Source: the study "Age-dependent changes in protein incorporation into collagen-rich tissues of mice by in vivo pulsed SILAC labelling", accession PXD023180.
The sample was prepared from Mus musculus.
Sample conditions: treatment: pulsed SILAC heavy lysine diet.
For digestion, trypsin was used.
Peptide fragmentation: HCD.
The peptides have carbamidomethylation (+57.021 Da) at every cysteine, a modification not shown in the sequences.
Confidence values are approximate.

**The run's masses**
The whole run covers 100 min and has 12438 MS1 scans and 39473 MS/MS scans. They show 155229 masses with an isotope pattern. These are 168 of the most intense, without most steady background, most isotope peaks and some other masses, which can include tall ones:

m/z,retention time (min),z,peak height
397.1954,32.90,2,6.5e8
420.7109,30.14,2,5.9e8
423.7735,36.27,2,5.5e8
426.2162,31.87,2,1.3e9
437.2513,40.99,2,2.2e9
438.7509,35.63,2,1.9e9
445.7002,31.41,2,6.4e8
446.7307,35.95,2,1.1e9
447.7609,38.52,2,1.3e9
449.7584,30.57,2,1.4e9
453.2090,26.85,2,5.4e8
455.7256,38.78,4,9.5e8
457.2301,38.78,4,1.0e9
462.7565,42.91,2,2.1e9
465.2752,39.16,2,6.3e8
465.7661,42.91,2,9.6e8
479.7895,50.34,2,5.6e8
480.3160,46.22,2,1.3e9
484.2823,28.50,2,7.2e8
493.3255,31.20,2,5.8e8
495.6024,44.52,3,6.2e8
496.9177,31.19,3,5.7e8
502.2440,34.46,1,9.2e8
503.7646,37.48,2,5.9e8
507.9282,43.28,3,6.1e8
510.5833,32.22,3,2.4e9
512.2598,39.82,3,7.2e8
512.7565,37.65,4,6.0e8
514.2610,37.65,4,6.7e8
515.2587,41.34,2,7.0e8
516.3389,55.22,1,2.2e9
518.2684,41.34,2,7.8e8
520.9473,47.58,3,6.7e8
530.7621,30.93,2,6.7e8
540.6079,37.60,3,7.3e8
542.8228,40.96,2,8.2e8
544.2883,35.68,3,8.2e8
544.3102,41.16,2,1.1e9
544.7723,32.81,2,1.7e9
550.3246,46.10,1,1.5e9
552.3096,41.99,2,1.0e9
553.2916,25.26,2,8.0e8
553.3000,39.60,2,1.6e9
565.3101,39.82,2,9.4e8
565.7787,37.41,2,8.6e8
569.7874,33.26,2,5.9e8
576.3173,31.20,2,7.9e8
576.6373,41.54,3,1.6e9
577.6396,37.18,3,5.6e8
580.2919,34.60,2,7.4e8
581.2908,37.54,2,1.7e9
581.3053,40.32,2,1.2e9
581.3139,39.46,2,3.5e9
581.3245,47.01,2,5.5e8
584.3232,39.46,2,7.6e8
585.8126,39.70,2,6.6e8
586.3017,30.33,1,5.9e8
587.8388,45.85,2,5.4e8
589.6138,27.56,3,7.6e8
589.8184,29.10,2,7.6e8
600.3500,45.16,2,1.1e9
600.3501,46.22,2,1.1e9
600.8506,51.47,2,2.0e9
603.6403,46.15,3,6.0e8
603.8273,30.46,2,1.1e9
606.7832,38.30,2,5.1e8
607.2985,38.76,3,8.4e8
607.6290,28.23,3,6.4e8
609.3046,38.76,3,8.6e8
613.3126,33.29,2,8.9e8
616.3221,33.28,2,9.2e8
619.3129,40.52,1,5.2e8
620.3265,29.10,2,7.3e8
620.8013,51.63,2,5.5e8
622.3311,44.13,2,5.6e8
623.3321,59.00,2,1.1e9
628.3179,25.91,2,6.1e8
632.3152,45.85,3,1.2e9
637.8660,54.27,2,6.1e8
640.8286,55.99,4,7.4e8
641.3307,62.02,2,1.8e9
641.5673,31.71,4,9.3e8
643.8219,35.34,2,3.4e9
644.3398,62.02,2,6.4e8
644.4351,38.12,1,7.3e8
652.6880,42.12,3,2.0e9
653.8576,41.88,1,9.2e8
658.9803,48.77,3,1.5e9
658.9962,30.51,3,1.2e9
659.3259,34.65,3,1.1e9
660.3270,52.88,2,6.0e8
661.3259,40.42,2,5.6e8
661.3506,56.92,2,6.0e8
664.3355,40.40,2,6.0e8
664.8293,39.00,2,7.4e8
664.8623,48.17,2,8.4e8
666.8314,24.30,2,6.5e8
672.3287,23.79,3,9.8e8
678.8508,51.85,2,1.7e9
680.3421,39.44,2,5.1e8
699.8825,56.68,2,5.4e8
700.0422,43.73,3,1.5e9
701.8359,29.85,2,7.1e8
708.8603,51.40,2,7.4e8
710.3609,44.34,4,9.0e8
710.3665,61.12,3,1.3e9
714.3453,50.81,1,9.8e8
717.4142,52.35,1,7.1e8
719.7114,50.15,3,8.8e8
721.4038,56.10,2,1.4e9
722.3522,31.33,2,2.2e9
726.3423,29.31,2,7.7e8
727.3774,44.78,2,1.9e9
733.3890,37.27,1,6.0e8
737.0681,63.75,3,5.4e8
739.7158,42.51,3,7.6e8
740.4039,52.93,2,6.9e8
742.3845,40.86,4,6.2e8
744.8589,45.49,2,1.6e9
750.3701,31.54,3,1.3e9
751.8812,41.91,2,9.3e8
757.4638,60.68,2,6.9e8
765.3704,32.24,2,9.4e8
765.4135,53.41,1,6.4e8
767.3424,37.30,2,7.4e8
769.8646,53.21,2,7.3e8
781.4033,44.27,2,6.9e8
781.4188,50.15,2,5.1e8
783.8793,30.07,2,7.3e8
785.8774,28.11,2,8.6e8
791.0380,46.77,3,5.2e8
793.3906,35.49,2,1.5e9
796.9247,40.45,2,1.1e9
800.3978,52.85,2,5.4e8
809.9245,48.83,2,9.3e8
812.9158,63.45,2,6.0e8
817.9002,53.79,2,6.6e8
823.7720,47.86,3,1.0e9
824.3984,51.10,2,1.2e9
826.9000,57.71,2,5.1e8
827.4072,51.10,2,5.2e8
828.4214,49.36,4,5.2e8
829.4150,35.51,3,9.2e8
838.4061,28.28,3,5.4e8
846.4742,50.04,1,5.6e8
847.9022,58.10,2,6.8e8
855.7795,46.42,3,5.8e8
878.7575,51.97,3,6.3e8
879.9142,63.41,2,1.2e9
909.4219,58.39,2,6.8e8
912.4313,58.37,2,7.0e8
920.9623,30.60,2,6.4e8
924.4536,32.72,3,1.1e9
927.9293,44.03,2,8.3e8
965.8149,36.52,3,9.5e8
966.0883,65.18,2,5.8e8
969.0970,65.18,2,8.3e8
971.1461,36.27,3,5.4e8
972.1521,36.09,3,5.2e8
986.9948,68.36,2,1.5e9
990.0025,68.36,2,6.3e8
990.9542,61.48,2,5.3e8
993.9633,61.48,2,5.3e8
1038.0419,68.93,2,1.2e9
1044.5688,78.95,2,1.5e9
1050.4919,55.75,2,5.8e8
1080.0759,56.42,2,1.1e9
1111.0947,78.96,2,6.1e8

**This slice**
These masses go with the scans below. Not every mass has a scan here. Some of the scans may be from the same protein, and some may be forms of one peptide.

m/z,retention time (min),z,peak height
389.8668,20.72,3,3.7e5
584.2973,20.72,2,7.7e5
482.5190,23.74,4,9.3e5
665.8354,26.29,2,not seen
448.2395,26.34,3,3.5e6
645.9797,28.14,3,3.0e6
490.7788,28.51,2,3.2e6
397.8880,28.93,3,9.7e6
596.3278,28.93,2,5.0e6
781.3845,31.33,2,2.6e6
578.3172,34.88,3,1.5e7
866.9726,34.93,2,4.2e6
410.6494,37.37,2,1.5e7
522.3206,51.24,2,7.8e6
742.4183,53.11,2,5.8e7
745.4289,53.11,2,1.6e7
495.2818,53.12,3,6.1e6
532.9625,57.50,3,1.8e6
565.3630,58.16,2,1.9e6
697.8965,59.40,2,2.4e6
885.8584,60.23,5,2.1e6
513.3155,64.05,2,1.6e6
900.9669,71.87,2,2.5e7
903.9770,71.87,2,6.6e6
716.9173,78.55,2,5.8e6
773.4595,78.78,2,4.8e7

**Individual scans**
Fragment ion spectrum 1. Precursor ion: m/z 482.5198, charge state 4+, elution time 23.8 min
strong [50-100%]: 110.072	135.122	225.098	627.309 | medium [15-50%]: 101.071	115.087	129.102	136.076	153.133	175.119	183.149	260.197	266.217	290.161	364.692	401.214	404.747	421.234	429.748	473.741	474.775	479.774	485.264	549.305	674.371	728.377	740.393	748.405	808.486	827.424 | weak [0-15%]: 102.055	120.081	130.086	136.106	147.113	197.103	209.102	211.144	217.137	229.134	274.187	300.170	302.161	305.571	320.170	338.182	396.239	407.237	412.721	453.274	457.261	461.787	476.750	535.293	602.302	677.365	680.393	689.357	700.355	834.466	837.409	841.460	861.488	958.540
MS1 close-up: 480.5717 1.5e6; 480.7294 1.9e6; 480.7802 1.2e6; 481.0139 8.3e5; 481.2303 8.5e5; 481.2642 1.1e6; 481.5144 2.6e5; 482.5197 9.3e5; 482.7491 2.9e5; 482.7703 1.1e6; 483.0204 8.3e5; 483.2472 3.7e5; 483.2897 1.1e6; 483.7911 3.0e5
Suggested sequence: K(+6)GQHAAEIQPLAQSHATK(+6) - 99%
Source protein: Myoglobin (Mb, P04247)
Peak annotations:
ion	m/z
Q immonium	101.071
E immonium	102.055
H immonium	110.072
y1-H2O	135.122
y1-NH3	136.106
y1	153.133
b2-NH3	175.119
b4++	229.134
b6++	300.170
b7++	364.692
b8-NH3++	412.721
b8++	421.234
b4	457.261
b9-NH3++	476.750
y9++	479.774
b9++	485.264
y10-NH3++	535.293
y5	549.305
y6	677.365
b7	728.377
y7	748.405
b8	841.460
y8	861.488
y9	958.540

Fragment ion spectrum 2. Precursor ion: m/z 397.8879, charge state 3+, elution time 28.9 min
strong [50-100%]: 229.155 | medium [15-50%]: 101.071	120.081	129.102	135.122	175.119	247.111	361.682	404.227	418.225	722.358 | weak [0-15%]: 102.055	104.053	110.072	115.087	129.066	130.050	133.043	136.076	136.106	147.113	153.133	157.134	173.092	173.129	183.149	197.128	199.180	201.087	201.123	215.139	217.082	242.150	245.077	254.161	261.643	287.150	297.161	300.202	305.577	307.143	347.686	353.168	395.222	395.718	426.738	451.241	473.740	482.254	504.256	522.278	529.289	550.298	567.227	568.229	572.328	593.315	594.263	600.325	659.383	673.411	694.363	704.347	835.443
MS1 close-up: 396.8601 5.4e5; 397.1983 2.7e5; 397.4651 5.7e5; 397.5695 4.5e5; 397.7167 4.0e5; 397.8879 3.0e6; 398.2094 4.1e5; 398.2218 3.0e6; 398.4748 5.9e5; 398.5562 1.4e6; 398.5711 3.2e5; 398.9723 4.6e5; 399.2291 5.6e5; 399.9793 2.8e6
Suggested sequence: KGQHAAEIQPL - 99%
Source protein: Myoglobin (Mb, P04247)
Peak annotations:
ion	m/z
Q immonium	101.071
E immonium	102.055
H immonium	110.072
int AE-CO	173.092
int AE	201.087
y2	229.155
int IQ	242.150
b5++	261.643
b6++	297.161
b7-NH3++	353.168
b7++	361.682
b8++	418.225
b4	451.241
b9-NH3++	473.740
b9++	482.254
b5	522.278
b6	593.315
a7	694.363
b7-H2O	704.347
b7	722.358
b8	835.443

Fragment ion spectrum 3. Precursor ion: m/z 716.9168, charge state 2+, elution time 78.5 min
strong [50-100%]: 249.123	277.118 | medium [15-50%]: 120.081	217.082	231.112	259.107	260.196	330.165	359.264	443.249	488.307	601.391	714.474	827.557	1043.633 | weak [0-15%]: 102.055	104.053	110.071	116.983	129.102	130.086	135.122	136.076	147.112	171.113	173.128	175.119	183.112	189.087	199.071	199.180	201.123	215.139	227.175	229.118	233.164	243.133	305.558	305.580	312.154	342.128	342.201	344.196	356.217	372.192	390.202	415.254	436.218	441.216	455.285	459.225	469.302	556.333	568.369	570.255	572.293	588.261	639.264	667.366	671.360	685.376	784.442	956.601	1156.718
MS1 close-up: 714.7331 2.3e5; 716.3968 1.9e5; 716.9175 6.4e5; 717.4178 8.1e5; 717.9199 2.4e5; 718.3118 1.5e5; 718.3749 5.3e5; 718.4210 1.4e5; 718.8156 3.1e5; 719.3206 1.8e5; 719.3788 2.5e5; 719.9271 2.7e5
Suggested sequence: EFISEIIIEVLK - 99%
Source protein: Myoglobin (Mb, P04247)
Peak annotations:
ion	m/z
a1	102.055
F immonium	120.081
y1-H2O	129.102
y1-NH3	130.086
y1	147.112
int IS-CO	173.128
int IS-H2O	183.112
int SE-CO	189.087
int SE-H2O	199.071
int II-CO	199.180
int IS	201.123
int EI-CO	215.139
int SE	217.082
int II	227.175
int EV	229.118
int EI	243.133
a2	249.123
b2-H2O	259.107
y2	260.196
b2	277.118
int ISE-H2O	312.154
int ISE	330.165
int IEV	342.201
int EII	356.217
y3	359.264
b3-H2O	372.192
b3	390.202
int ISEI	443.249
int IIEV	455.285
b4-H2O	459.225
int EIII	469.302
y4	488.307
b5-H2O	588.261
y5	601.391
y6	714.474
y7	827.557
y8	956.601
y9	1043.633
y10	1156.718

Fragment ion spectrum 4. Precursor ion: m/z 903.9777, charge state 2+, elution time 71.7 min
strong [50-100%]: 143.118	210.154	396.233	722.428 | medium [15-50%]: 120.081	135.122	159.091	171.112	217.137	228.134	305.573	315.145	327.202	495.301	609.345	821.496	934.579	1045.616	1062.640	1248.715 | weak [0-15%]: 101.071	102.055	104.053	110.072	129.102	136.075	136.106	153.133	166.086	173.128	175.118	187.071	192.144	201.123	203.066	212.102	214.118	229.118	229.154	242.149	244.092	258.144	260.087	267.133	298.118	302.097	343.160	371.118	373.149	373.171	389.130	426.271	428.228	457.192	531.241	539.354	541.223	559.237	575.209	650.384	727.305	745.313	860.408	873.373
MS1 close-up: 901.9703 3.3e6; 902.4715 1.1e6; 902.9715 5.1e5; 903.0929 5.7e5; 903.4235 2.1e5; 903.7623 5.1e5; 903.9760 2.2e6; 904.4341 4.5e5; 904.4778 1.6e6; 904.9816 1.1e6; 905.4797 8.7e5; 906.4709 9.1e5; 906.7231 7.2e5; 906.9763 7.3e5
Suggested sequence: GLSDGEWQLVLNVWGK(+6) - 99%
Source protein: Myoglobin (Mb, P04247)
Peak annotations:
ion	m/z
Q immonium	101.071
E immonium	102.055
y1-H2O	135.122
y1-NH3	136.106
a2	143.118
y1	153.133
W immonium	159.091
b2	171.112
int LS-CO	173.128
int GE	187.071
y2-H2O	192.144
int LS	201.123
int SD	203.066
y2	210.154
int NV	214.118
int LN	228.134
int QL	242.149
b3	258.144
int SDG	260.087
int DGE	302.097
int WQ	315.145
int VLN	327.202
int GEW	373.149
b4	373.171
int SDGE	389.130
y3	396.233
int VLNV	426.271
int WQL	428.228
y4	495.301
a6	531.241
b6-H2O	541.223
b6	559.237
y5	609.345
y6	722.428
b7-H2O	727.305
b7	745.313
y7	821.496
b8	873.373
y8	934.579
y9-NH3	1045.616
y9	1062.640
y10	1248.715

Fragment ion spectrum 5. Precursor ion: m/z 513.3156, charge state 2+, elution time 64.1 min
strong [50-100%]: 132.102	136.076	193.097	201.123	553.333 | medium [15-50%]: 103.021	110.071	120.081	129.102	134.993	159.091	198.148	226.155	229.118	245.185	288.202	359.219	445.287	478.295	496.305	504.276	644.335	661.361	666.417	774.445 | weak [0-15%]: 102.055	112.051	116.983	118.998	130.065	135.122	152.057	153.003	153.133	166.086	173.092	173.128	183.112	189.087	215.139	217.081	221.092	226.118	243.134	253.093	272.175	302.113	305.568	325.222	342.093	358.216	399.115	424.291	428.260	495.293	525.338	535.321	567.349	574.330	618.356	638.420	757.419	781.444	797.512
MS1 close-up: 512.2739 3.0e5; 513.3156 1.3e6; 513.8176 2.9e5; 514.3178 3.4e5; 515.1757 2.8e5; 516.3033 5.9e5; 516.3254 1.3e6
Suggested sequence: DLPKVVELL - 95%
Source protein: Cytochrome b-c1 complex subunit 1, mitochondrial (Uqcrc1, Q9CZ13)
Peak annotations:
ion	m/z
E immonium	102.055
y1	132.102
a2	201.123
b2	229.118
y2	245.185
int PKV	325.222
int PKVV	424.291
a5	525.338
b5-H2O	535.321
b5	553.333
int PKVVEL	666.417
b7	781.444
y7	797.512

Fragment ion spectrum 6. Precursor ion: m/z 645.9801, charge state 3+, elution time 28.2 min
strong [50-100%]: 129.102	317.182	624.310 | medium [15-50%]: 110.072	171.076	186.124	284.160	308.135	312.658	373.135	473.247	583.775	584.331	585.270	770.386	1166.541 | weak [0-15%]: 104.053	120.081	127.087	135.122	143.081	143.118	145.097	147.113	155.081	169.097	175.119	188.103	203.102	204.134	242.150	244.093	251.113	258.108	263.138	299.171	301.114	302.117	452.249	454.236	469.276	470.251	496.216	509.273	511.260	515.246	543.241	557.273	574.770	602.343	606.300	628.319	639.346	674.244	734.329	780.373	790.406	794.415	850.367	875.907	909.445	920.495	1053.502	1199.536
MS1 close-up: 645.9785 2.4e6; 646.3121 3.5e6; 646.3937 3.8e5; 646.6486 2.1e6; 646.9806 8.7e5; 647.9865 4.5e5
Suggested sequence: GKP(ox)GLP(ox)GMP(ox)GSDGLP(ox)GHP(ox)GK - 70%; or none of these - 30%
Source protein: Collagen alpha-2(XI) chain (Col11a2, Q64739), if the peptide is right
Peak annotations:
ion	m/z
M immonium	104.053
H immonium	110.072
y1-H2O	129.102
int P(ox)G-CO	143.081
y1	147.113
b2-NH3	169.097
int P(ox)G	171.076
b2	186.124
y2	204.134
int KP(ox)	242.150
int HP(ox)	251.113
int P(ox)GS	258.108
int P(ox)GL	284.160
b3	299.171
int P(ox)GM	302.117
int P(ox)GH	308.135
y6++	312.658
y3	317.182
int P(ox)GSD	373.135
b5-NH3	452.249
y4	454.236
b5	469.276
y5	511.260
int P(ox)GSDGL	543.241
y12-H2O++	574.770
y12++	583.775
int P(ox)GLP(ox)GM	585.270
y6	624.310
b7	639.346
y15++	734.329
b8	770.386
y8	794.415
y18++	875.907
y9	909.445
y11	1053.502
y12	1166.541
b13	1199.536

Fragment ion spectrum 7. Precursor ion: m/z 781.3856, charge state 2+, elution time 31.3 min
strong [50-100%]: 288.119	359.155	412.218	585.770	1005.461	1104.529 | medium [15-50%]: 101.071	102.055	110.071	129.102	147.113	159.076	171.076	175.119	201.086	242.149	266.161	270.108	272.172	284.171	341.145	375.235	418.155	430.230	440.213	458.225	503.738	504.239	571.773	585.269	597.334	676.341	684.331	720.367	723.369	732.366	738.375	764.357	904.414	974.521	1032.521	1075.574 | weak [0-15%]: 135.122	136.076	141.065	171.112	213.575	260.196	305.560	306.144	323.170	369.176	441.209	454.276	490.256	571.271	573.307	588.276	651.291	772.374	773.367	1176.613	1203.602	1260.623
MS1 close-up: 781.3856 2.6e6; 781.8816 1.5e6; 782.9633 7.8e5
Suggested sequence: ASEAVVTGDYDAVHK - 90%
Source protein: Myomesin-3 (Myom3, A2ABU4)
Peak annotations:
ion	m/z
E immonium	102.055
H immonium	110.071
y1-H2O	129.102
Y immonium	136.076
b2-H2O	141.065
y1	147.113
b2	159.076
y2-H2O	266.161
b3-H2O	270.108
y2	284.171
b3	288.119
b4-H2O	341.145
b4	359.155
a5	430.230
b5-H2O	440.213
y4	454.276
b5	458.225
y6	732.366
parent-H2O++	772.374
y8	904.414
y9	1005.461
y10	1104.529
y11	1203.602

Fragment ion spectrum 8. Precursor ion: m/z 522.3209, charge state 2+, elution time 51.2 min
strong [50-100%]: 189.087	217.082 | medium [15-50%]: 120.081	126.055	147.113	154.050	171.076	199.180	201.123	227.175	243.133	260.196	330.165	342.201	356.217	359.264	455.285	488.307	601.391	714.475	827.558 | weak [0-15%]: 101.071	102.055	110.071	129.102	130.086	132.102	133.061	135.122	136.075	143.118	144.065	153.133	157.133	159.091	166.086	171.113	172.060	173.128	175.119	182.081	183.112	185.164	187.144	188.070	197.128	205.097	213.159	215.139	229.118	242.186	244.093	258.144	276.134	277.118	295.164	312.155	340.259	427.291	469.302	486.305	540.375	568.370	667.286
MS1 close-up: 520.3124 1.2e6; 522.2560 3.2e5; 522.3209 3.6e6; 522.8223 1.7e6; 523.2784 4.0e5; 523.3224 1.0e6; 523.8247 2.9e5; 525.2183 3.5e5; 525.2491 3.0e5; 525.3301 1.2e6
Compared with scan 3, this peptide measures about 389.19 Da lighter. Recurring here: that scan's y1, y2, y3, y4, y5, y6 and y7.
Suggested sequence: SEIIIEVLK - 99%
Source protein: Myoglobin (Mb, P04247)
Peak annotations:
ion	m/z
E immonium	102.055
y1-H2O	129.102
y1-NH3	130.086
y1	147.113
int VL-CO	185.164
a2	189.087
int II-CO	199.180
int EV-CO	201.123
int VL	213.159
int EI-CO	215.139
b2	217.082
int II	227.175
int EV	229.118
y2-H2O	242.186
int EI	243.133
y2	260.196
b3-H2O	312.155
b3	330.165
int III	340.259
int IEV	342.201
int EII	356.217
y3	359.264
int IIEV	455.285
int EIII	469.302
y4	488.307
y5	601.391
y6	714.475
y7	827.558

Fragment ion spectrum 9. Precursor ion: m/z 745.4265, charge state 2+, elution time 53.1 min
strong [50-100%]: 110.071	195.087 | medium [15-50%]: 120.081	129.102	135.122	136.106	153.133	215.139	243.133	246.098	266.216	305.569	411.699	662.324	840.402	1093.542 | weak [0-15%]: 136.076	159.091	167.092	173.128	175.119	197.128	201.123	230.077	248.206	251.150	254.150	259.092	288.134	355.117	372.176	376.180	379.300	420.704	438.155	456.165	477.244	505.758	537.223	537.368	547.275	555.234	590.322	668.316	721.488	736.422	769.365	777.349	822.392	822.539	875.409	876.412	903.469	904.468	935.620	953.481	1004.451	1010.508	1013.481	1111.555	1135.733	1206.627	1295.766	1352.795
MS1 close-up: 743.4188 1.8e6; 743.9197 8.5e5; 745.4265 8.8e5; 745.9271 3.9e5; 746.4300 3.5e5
Suggested sequence: HGCTVLTALGTILK(+6) - 99%
Source protein: Myoglobin (Mb, P04247)
Peak annotations:
ion	m/z
H immonium	110.071
y1-H2O	135.122
y1-NH3	136.106
y1	153.133
a2	167.092
int TV-CO	173.128
b2	195.087
int LT-H2O	197.128
int TV	201.123
int LT	215.139
y2-H2O	248.206
y2	266.216
b3	355.117
b7-H2O++	376.180
y3	379.300
b8-H2O++	411.699
b8++	420.704
b4-H2O	438.155
b4	456.165
b9++	477.244
b10++	505.758
b5-H2O	537.223
y5	537.368
b11-H2O++	547.275
b5	555.234
b6	668.316
y7	721.488
parent-H2O++	736.422
b7	769.365
b8-H2O	822.392
y8	822.539
b8	840.402
y9	935.620
b9	953.481
b10	1010.508
b11-H2O	1093.542
b11	1111.555
y11	1135.733
b12-H2O	1206.627
y12	1295.766
y13	1352.795

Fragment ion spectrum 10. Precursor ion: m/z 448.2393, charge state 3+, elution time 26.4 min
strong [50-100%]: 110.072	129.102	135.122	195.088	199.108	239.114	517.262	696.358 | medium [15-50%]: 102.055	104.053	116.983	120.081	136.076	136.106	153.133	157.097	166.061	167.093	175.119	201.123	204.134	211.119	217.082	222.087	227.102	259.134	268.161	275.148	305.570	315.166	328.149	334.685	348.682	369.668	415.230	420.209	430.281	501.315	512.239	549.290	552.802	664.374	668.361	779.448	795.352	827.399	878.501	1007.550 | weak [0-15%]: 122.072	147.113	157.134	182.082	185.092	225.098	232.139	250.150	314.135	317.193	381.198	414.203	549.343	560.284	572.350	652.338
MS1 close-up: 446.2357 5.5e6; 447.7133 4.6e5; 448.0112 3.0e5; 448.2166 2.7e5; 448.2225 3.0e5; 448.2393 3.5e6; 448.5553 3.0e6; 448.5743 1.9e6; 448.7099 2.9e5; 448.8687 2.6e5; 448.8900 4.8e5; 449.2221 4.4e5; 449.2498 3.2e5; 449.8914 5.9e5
Suggested sequence: THPETLDK(+6)FDK(+6) - 99%
Source protein: Myoglobin (Mb, P04247)
Peak annotations:
ion	m/z
E immonium	102.055
H immonium	110.072
F immonium	120.081
y1-H2O	135.122
y1-NH3	136.106
y1	153.133
a2	211.119
b2	239.114
y2-H2O	250.150
y2	268.161
int PET	328.149
y3	415.230
y4	549.343
y9++	552.802
y5	664.374
y7	878.501
y8	1007.550

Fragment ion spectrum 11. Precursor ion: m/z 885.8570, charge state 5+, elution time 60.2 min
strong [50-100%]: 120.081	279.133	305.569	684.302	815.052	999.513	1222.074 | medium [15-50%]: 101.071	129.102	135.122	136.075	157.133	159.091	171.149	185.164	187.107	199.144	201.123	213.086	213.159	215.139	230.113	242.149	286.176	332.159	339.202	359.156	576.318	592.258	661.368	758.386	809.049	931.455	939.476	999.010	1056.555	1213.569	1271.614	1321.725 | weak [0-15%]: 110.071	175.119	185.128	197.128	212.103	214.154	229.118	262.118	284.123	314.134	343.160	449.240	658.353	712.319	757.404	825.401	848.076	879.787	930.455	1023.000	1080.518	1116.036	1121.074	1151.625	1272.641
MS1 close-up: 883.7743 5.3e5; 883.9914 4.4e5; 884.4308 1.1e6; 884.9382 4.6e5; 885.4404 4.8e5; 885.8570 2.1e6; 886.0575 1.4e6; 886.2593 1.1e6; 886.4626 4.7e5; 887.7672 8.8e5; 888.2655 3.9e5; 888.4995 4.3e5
Suggested sequence: VILKEPDLQDLGIYSVVVPDADEDTSASHTLTEEELNKLK at M+1 - 60%; or none of these - 40%
Source protein: Myomesin-3 (Myom3, A2ABU4), if the peptide is right
Peak annotations:
ion	m/z
Q immonium	101.071
H immonium	110.071
y1-H2O	129.102
Y immonium	136.075
a2	185.164
b2	213.159
int PDA	284.123
int SVV	286.176
int YSVV	449.240
b10++	576.318
b12++	661.368
y22+++	815.052
y23+++	848.076
y18++	1023.000
y19++	1080.518
y20++	1116.036
b10	1151.625
y22-NH3++	1213.569
y22++	1222.074
y23++	1271.614
b12	1321.725

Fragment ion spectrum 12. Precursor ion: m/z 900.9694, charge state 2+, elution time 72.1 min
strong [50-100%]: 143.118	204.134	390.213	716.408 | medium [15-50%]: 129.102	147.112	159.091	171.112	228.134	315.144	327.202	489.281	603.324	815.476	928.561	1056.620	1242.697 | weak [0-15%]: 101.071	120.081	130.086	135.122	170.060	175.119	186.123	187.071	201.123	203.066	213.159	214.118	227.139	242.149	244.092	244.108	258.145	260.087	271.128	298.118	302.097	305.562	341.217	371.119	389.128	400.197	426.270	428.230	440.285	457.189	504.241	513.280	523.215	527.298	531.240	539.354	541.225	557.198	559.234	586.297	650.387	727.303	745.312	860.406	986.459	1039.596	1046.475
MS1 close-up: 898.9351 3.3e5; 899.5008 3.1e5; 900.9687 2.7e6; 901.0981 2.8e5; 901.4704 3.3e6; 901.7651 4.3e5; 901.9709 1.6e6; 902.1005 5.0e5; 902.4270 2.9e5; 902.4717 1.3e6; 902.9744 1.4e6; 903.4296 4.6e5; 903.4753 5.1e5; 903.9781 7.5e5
Against scan 4, the neutral mass is about 6.02 Da lighter. The peaks in common include scan 4's b2, b3, b6 and b7. Shifted by that mass: scan 4's y1 to 147.112, y2 to 204.134, y3 to 390.213, y4 to 489.281, y5 to 603.324.
Suggested sequence: GLSDGEWQLVLNVWGK - 99%
Source protein: Myoglobin (Mb, P04247)
Peak annotations:
ion	m/z
Q immonium	101.071
y1-H2O	129.102
y1-NH3	130.086
a2	143.118
y1	147.112
W immonium	159.091
b2	171.112
y2-H2O	186.123
int GE	187.071
int LS	201.123
int SD	203.066
y2	204.134
int LV	213.159
int NV	214.118
int LN	228.134
int QL	242.149
int WG	244.108
b3	258.145
int SDG	260.087
int DGE	302.097
int WQ	315.144
int VLN	327.202
int QLV	341.217
int SDGE	389.128
y3	390.213
int NVW	400.197
int VLNV	426.270
int WQL	428.230
int LVLN	440.285
y4	489.281
int LNVW	513.280
int WQLV	527.298
a6	531.240
b6-H2O	541.225
b6	559.234
y5-NH3	586.297
y5	603.324
y6	716.408
b7-H2O	727.303
b7	745.312
y7	815.476
y8	928.561
b9	986.459
y9-NH3	1039.596
y9	1056.620
y10	1242.697

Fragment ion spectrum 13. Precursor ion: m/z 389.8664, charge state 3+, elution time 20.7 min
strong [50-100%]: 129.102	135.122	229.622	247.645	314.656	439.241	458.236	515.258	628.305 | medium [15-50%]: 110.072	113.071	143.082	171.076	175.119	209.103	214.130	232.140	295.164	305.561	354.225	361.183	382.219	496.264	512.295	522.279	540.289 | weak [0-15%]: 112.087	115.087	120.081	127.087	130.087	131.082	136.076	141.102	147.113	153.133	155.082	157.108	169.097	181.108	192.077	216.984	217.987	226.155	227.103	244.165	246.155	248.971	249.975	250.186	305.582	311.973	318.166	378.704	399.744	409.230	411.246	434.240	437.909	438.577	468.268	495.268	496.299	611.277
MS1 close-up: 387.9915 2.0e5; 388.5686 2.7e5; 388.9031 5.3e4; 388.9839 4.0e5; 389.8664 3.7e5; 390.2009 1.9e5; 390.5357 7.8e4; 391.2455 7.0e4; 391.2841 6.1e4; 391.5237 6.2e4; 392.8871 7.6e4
Suggested sequence: RGPAGTP(ox)GPEGR - 90%
Source protein: Collagen alpha-2(XI) chain (Col11a2, Q64739)
Peak annotations:
ion	m/z
R-NH3 immonium	112.087
int GP-CO	127.087
int PA-CO	141.102
int P(ox)G-CO	143.082
int GP	155.082
y1-H2O	157.108
int PA	169.097
int P(ox)G	171.076
y1	175.119
b2	214.130
int PE	227.103
y4++	229.622
y2	232.140
y6++	314.656
b7-H2O++	318.166
a4	354.225
y3	361.183
b4	382.219
a5	411.246
b5	439.241
y4	458.236
a6	512.295
y5	515.258
b6-H2O	522.279
b6	540.289
y6-NH3	611.277
y6	628.305

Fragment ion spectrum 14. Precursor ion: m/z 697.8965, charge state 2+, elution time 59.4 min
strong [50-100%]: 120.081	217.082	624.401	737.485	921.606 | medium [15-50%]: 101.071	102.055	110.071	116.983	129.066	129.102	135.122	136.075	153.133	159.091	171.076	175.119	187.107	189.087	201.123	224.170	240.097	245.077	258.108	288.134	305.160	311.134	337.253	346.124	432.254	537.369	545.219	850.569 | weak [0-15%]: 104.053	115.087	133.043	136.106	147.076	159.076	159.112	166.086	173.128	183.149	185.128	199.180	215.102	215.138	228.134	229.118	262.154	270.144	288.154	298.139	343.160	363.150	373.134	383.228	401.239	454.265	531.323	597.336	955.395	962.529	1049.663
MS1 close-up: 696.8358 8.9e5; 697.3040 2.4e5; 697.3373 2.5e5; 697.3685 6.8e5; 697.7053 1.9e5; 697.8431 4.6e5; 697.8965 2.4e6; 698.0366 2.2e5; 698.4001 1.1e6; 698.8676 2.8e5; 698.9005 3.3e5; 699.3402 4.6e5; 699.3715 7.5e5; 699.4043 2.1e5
Suggested sequence: TDEQALLSSILAK(+6) - 99%
Source protein: Ragulator complex protein LAMTOR1 (Lamtor1, Q9CQ22)
Peak annotations:
ion	m/z
Q immonium	101.071
E immonium	102.055
y1-H2O	135.122
y1-NH3	136.106
y1	153.133
a2	189.087
b2	217.082
y2	224.170
int LSS-H2O	270.144
int LSS	288.154
y3	337.253
b3	346.124
int DEQ	373.134
int LLSS	401.239
y5	537.369
b5	545.219
y6	624.401
y7	737.485
y8	850.569
y9	921.606
y10	1049.663

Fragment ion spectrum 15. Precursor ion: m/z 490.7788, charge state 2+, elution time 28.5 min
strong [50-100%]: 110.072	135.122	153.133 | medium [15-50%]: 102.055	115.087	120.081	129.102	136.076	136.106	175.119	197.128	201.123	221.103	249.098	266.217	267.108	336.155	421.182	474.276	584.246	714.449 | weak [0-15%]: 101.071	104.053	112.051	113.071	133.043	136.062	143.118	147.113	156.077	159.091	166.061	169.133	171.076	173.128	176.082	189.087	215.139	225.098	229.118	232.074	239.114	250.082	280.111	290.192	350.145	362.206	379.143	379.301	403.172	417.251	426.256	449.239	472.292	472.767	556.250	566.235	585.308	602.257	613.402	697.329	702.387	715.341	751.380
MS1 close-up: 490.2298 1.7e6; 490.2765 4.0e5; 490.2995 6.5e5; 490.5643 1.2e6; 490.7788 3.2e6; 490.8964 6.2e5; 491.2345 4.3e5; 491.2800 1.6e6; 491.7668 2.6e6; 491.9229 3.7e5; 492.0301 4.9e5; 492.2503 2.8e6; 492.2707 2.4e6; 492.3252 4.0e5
Suggested sequence: EHTAYLIK(+6) - 99%
Source protein: Cytochrome b-c1 complex subunit 1, mitochondrial (Uqcrc1, Q9CZ13)
Peak annotations:
ion	m/z
a1	102.055
H immonium	110.072
y1-H2O	135.122
Y immonium	136.076
y1-NH3	136.106
y1	153.133
a2	239.114
b2-H2O	249.098
y2	266.217
b2	267.108
int TAY	336.155
b3-H2O	350.145
y3	379.301
y7-H2O++	417.251
b4-H2O	421.182
y7++	426.256
int TAYL	449.239
b5-H2O	584.246
b5	602.257
y5	613.402
b6-H2O	697.329
y6	714.449
b6	715.341

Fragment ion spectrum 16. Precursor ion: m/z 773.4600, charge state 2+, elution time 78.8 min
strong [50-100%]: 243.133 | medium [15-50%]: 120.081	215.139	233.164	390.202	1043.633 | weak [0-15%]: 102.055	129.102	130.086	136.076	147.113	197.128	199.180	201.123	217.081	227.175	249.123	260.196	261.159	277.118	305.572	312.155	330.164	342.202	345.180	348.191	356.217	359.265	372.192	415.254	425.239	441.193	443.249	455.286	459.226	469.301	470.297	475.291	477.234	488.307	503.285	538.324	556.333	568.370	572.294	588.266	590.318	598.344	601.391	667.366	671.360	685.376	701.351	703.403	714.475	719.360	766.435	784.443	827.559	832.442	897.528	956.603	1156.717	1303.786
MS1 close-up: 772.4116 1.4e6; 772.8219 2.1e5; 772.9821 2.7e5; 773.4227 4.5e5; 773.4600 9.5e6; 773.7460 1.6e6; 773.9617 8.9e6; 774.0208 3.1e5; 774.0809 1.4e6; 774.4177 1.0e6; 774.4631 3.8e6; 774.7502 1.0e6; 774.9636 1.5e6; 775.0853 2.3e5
Against scan 3, this peptide measures about 113.09 Da heavier. Recurring here: that scan's y3, y4, y5, y6, y7, y8, y9 and y10. Moved by the same mass: that scan's b2 to 390.202 (b3 here), b3 to 503.285 (b4 here).
Suggested sequence: LEFISEIIIEVLK - 99%
Source protein: Myoglobin (Mb, P04247)
Peak annotations:
ion	m/z
E immonium	102.055
F immonium	120.081
y1-H2O	129.102
y1-NH3	130.086
y1	147.113
int II-CO	199.180
int IS	201.123
a2	215.139
int SE	217.081
int II	227.175
int FI-CO	233.164
b2	243.133
int EF-CO	249.123
y2	260.196
int FI	261.159
int EF	277.118
int ISE-H2O	312.155
int ISE	330.164
int IEV	342.202
int FIS	348.191
int EII	356.217
y3	359.265
b3-H2O	372.192
b3	390.202
int ISEI	443.249
int IIEV	455.286
int EIII	469.301
y4-H2O	470.297
a4	475.291
int EFIS	477.234
y4	488.307
b4	503.285
b5	590.318
y5	601.391
b6-H2O	701.351
y6	714.475
b6	719.360
y7	827.559
b7	832.442
y8	956.603
y9	1043.633
y10	1156.717
y11	1303.786

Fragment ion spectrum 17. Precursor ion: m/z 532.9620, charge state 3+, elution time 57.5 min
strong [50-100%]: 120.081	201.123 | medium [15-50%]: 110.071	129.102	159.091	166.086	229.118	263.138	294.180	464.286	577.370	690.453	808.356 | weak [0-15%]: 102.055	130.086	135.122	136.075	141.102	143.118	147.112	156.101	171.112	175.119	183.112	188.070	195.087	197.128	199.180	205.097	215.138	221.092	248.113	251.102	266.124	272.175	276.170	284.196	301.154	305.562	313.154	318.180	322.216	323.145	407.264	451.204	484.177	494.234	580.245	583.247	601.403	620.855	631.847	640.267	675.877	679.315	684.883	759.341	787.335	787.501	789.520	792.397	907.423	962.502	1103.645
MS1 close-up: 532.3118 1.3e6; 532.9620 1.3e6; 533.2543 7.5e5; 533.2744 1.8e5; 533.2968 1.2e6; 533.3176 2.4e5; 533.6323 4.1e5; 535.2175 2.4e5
Suggested sequence: DLAGHGQEVLIGLFK - 99%
Source protein: Myoglobin (Mb, P04247)
Peak annotations:
ion	m/z
E immonium	102.055
H immonium	110.071
F immonium	120.081
y1-H2O	129.102
y1-NH3	130.086
int IG-CO	143.118
y1	147.112
int IG	171.112
int GH	195.087
a2	201.123
b2	229.118
int AGH	266.124
y2-H2O	276.170
int LIG	284.196
y2	294.180
int GLF	318.180
int HGQ	323.145
y3	407.264
y4	464.286
b5	494.234
y5	577.370
y11++	620.855
y13-H2O++	675.877
b7	679.315
y13++	684.883
y6	690.453
y7	789.520
b8	808.356
b9	907.423
y10	1103.645

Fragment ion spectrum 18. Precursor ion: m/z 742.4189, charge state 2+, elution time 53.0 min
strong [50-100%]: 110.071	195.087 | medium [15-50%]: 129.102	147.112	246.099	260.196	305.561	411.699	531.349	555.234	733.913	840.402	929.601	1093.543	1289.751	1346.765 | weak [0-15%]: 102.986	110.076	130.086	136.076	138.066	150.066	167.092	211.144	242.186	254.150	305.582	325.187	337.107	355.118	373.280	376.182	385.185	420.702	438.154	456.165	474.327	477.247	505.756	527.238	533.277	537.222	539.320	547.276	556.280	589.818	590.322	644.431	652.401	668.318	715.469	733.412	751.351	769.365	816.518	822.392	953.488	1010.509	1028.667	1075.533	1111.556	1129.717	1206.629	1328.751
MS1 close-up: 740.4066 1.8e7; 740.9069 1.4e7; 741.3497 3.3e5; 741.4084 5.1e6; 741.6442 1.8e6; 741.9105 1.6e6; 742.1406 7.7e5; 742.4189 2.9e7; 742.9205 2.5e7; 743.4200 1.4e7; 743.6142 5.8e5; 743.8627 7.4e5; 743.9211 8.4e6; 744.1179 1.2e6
Against scan 9, this peptide measures about 6.02 Da lighter. The peaks in common include that scan's b7, b8, b8++, b9, b9++, b10, b10++ and b11. Moved by the same mass: scan 9's y1 to 147.112, y2 to 260.196, y3 to 373.280, y5 to 531.349, y7 to 715.469.
Suggested sequence: HGCTVLTALGTILK - 99%
Source protein: Myoglobin (Mb, P04247)
Peak annotations:
ion	m/z
H immonium	110.071
y1-H2O	129.102
y1-NH3	130.086
y1	147.112
a2	167.092
b2	195.087
y2-H2O	242.186
y2	260.196
b3-H2O	337.107
b3	355.118
y3	373.280
b7-H2O++	376.182
b7++	385.185
b8-H2O++	411.699
b8++	420.702
b4-H2O	438.154
b4	456.165
y4	474.327
b9++	477.247
b10++	505.756
a5	527.238
y5	531.349
b5-H2O	537.222
b11-H2O++	547.276
b5	555.234
b11++	556.280
y6	644.431
b6	668.318
y7	715.469
parent-H2O++	733.412
parent-H2O++ M+1	733.913
b7-H2O	751.351
b7	769.365
y8	816.518
b8-H2O	822.392
b8	840.402
y9	929.601
b9	953.488
b10	1010.509
y10	1028.667
b11-H2O	1093.543
b11	1111.556
y11	1129.717
b12-H2O	1206.629
y12	1289.751
y13-H2O	1328.751
y13	1346.765

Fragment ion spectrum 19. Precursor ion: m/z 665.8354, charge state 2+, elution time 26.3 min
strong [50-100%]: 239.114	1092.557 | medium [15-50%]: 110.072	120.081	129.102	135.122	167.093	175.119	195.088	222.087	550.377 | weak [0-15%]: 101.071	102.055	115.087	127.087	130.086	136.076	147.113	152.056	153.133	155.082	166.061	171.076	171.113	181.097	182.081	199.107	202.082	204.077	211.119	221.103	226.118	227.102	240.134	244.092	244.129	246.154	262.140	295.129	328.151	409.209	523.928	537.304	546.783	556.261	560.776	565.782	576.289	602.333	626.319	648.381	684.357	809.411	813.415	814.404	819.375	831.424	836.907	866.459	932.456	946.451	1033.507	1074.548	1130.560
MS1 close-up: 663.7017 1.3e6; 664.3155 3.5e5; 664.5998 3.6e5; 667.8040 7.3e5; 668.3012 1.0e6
Compared with scan 10, this peptide measures about 12.04 Da lighter. The peaks in common include that scan's b2. Shifted by that mass, divided by the ion's charge: scan 10's y4 to 537.304, y7 to 866.459, y9++ to 546.783.
Suggested sequence: THPETLDKFDK - 99%
Source protein: Myoglobin (Mb, P04247)
Peak annotations:
ion	m/z
E immonium	102.055
H immonium	110.072
F immonium	120.081
y1-H2O	129.102
y1-NH3	130.086
y1	147.113
a2	211.119
b2-H2O	221.103
b2	239.114
y2-H2O	244.129
y2	262.140
int PET	328.151
y3	409.209
y4	537.304
y9++	546.783
int PETLD	556.261
int PETLDK	684.357
y7	866.459
y9-H2O	1074.548
y9	1092.557
Probable co-eluting peptide: SNPTLNEYHTR/2 at m/z 666.32, with y1 175.119, b2 202.082, y4 576.289, y6 819.375, y7 932.456, y8 1033.507, y9 1130.560

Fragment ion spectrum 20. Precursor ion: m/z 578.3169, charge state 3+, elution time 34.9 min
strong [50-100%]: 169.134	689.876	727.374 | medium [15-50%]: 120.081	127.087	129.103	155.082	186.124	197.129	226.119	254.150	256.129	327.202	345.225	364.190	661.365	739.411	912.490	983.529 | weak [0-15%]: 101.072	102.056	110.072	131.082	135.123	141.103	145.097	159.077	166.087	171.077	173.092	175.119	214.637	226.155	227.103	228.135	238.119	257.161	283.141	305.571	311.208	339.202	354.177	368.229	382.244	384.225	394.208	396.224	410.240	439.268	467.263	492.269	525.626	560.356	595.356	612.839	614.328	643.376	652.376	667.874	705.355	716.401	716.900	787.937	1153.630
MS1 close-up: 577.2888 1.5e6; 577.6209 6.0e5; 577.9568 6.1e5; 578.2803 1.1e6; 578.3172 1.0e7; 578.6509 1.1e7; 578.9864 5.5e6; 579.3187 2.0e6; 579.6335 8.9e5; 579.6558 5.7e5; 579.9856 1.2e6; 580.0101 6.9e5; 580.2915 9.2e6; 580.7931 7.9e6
Suggested sequence: TGPVGPAGLAGKP(ox)GPDGLR - 90%
Source protein: Collagen alpha-2(XI) chain (Col11a2, Q64739)
Peak annotations:
ion	m/z
int GP-CO	127.087
a2	131.082
int GP	155.082
b2	159.077
int PV-CO	169.134
int P(ox)G	171.077
y1	175.119
int GK	186.124
int PV	197.129
int GPA	226.119
a3	228.135
b3-H2O	238.119
int GPV	254.150
b3	256.129
int AGK	257.161
int GPAG	283.141
int PAGL	339.202
y3	345.225
y7++	364.190
b5-H2O	394.208
int KP(ox)GP	396.224
int PAGLA	410.240
int PAGLAG	467.263
y10++	492.269
y17+++	525.626
y13++	612.839
y6	614.328
y14++	661.365
y15++	689.876
y7	727.374
y16++	739.411
y17++	787.937
y9	912.490
y10	983.529
y12	1153.630

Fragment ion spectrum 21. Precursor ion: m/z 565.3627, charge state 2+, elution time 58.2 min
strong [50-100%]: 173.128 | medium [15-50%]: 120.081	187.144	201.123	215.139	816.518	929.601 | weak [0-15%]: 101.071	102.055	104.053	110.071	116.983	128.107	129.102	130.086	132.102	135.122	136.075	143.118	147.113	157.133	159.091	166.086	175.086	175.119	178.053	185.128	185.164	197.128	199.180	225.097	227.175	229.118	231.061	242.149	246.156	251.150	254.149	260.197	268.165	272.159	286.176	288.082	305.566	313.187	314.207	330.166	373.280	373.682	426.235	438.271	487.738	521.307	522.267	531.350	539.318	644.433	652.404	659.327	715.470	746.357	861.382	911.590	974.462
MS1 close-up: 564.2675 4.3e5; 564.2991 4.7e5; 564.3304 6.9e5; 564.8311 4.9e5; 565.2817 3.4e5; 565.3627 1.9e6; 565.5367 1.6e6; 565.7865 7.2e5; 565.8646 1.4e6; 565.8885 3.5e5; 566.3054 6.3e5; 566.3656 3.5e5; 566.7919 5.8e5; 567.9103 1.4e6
Compared with scan 18, the neutral mass is about 354.11 Da lighter. Shared peaks include that scan's y1, y2, y3, y5, y6, y7, y8 and y9. Moved by the same mass: scan 18's b5 to 201.123 (b2 here), b6 to 314.207 (b3 here).
Suggested sequence: TVLTALGTILK - 99%
Source protein: Myoglobin (Mb, P04247)
Peak annotations:
ion	m/z
y1-H2O	129.102
y1-NH3	130.086
y1	147.113
int AL-CO	157.133
a2	173.128
int AL	185.128
int LT-CO	187.144
int LT-H2O	197.128
int IL-CO	199.180
b2	201.123
int LT	215.139
int IL	227.175
int ALG	242.149
int LGT-H2O	254.149
y2	260.197
int LTA-H2O	268.165
int LGT	272.159
int LTA	286.176
b3	314.207
y3	373.280
y5	531.350
y6	644.433
y7	715.470
y8	816.518
y9-H2O	911.590
y9	929.601

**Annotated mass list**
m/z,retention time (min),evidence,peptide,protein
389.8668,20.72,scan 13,RGPAGTP(ox)GPEGR,Col11a2
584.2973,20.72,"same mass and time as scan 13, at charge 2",RGPAGTP(ox)GPEGR,Col11a2
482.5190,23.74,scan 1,K(+6)GQHAAEIQPLAQSHATK(+6),Mb
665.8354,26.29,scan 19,THPETLDKFDK,Mb
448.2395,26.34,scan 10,THPETLDK(+6)FDK(+6),Mb
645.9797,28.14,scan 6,GKP(ox)GLP(ox)GMP(ox)GSDGLP(ox)GHP(ox)GK (uncertain),"Col11a2, if the peptide is right"
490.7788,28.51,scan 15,EHTAYLIK(+6),Uqcrc1
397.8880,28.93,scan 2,KGQHAAEIQPL,Mb
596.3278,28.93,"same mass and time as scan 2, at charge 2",KGQHAAEIQPL,Mb
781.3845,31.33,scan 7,ASEAVVTGDYDAVHK,Myom3
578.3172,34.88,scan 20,TGPVGPAGLAGKP(ox)GPDGLR,Col11a2
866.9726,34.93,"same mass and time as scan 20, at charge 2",TGPVGPAGLAGKP(ox)GPDGLR,Col11a2
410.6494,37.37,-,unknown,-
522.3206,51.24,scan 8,SEIIIEVLK,Mb
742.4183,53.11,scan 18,HGCTVLTALGTILK,Mb
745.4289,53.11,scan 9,HGCTVLTALGTILK(+6),Mb
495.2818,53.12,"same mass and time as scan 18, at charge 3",HGCTVLTALGTILK,Mb
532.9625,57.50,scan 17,DLAGHGQEVLIGLFK,Mb
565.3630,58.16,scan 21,TVLTALGTILK,Mb
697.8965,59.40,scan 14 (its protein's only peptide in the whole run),TDEQALLSSILAK(+6),Lamtor1 (rests on one peptide)
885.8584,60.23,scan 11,VILKEPDLQDLGIYSVVVPDADEDTSASHTLTEEELNKLK at M+1 (uncertain),"Myom3, if the peptide is right"
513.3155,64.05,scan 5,DLPKVVELL,Uqcrc1
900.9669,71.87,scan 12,GLSDGEWQLVLNVWGK,Mb
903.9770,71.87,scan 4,GLSDGEWQLVLNVWGK(+6),Mb
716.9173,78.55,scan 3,EFISEIIIEVLK,Mb
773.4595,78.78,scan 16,LEFISEIIIEVLK,Mb

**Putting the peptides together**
- Scans 1, 2, 3, 4, 8, 9, 10, 12, 16, 17, 18, 19 and 21: 10 peptides of Myoglobin (Mb, P04247). These scans cover residues 2-17, 21-46, 65-78, 80-97 and 105-117 of its 154 residues.
- Scans 5 and 15: 2 peptides of Cytochrome b-c1 complex subunit 1, mitochondrial (Uqcrc1, Q9CZ13). These scans cover residues 127-134 and 139-147 of its 480 residues.
- Scans 13 and 20: 2 peptides of Collagen alpha-2(XI) chain (Col11a2, Q64739). These scans cover residues 1320-1331 and 1350-1368 of its 1736 residues. Scan 6 may belong here too.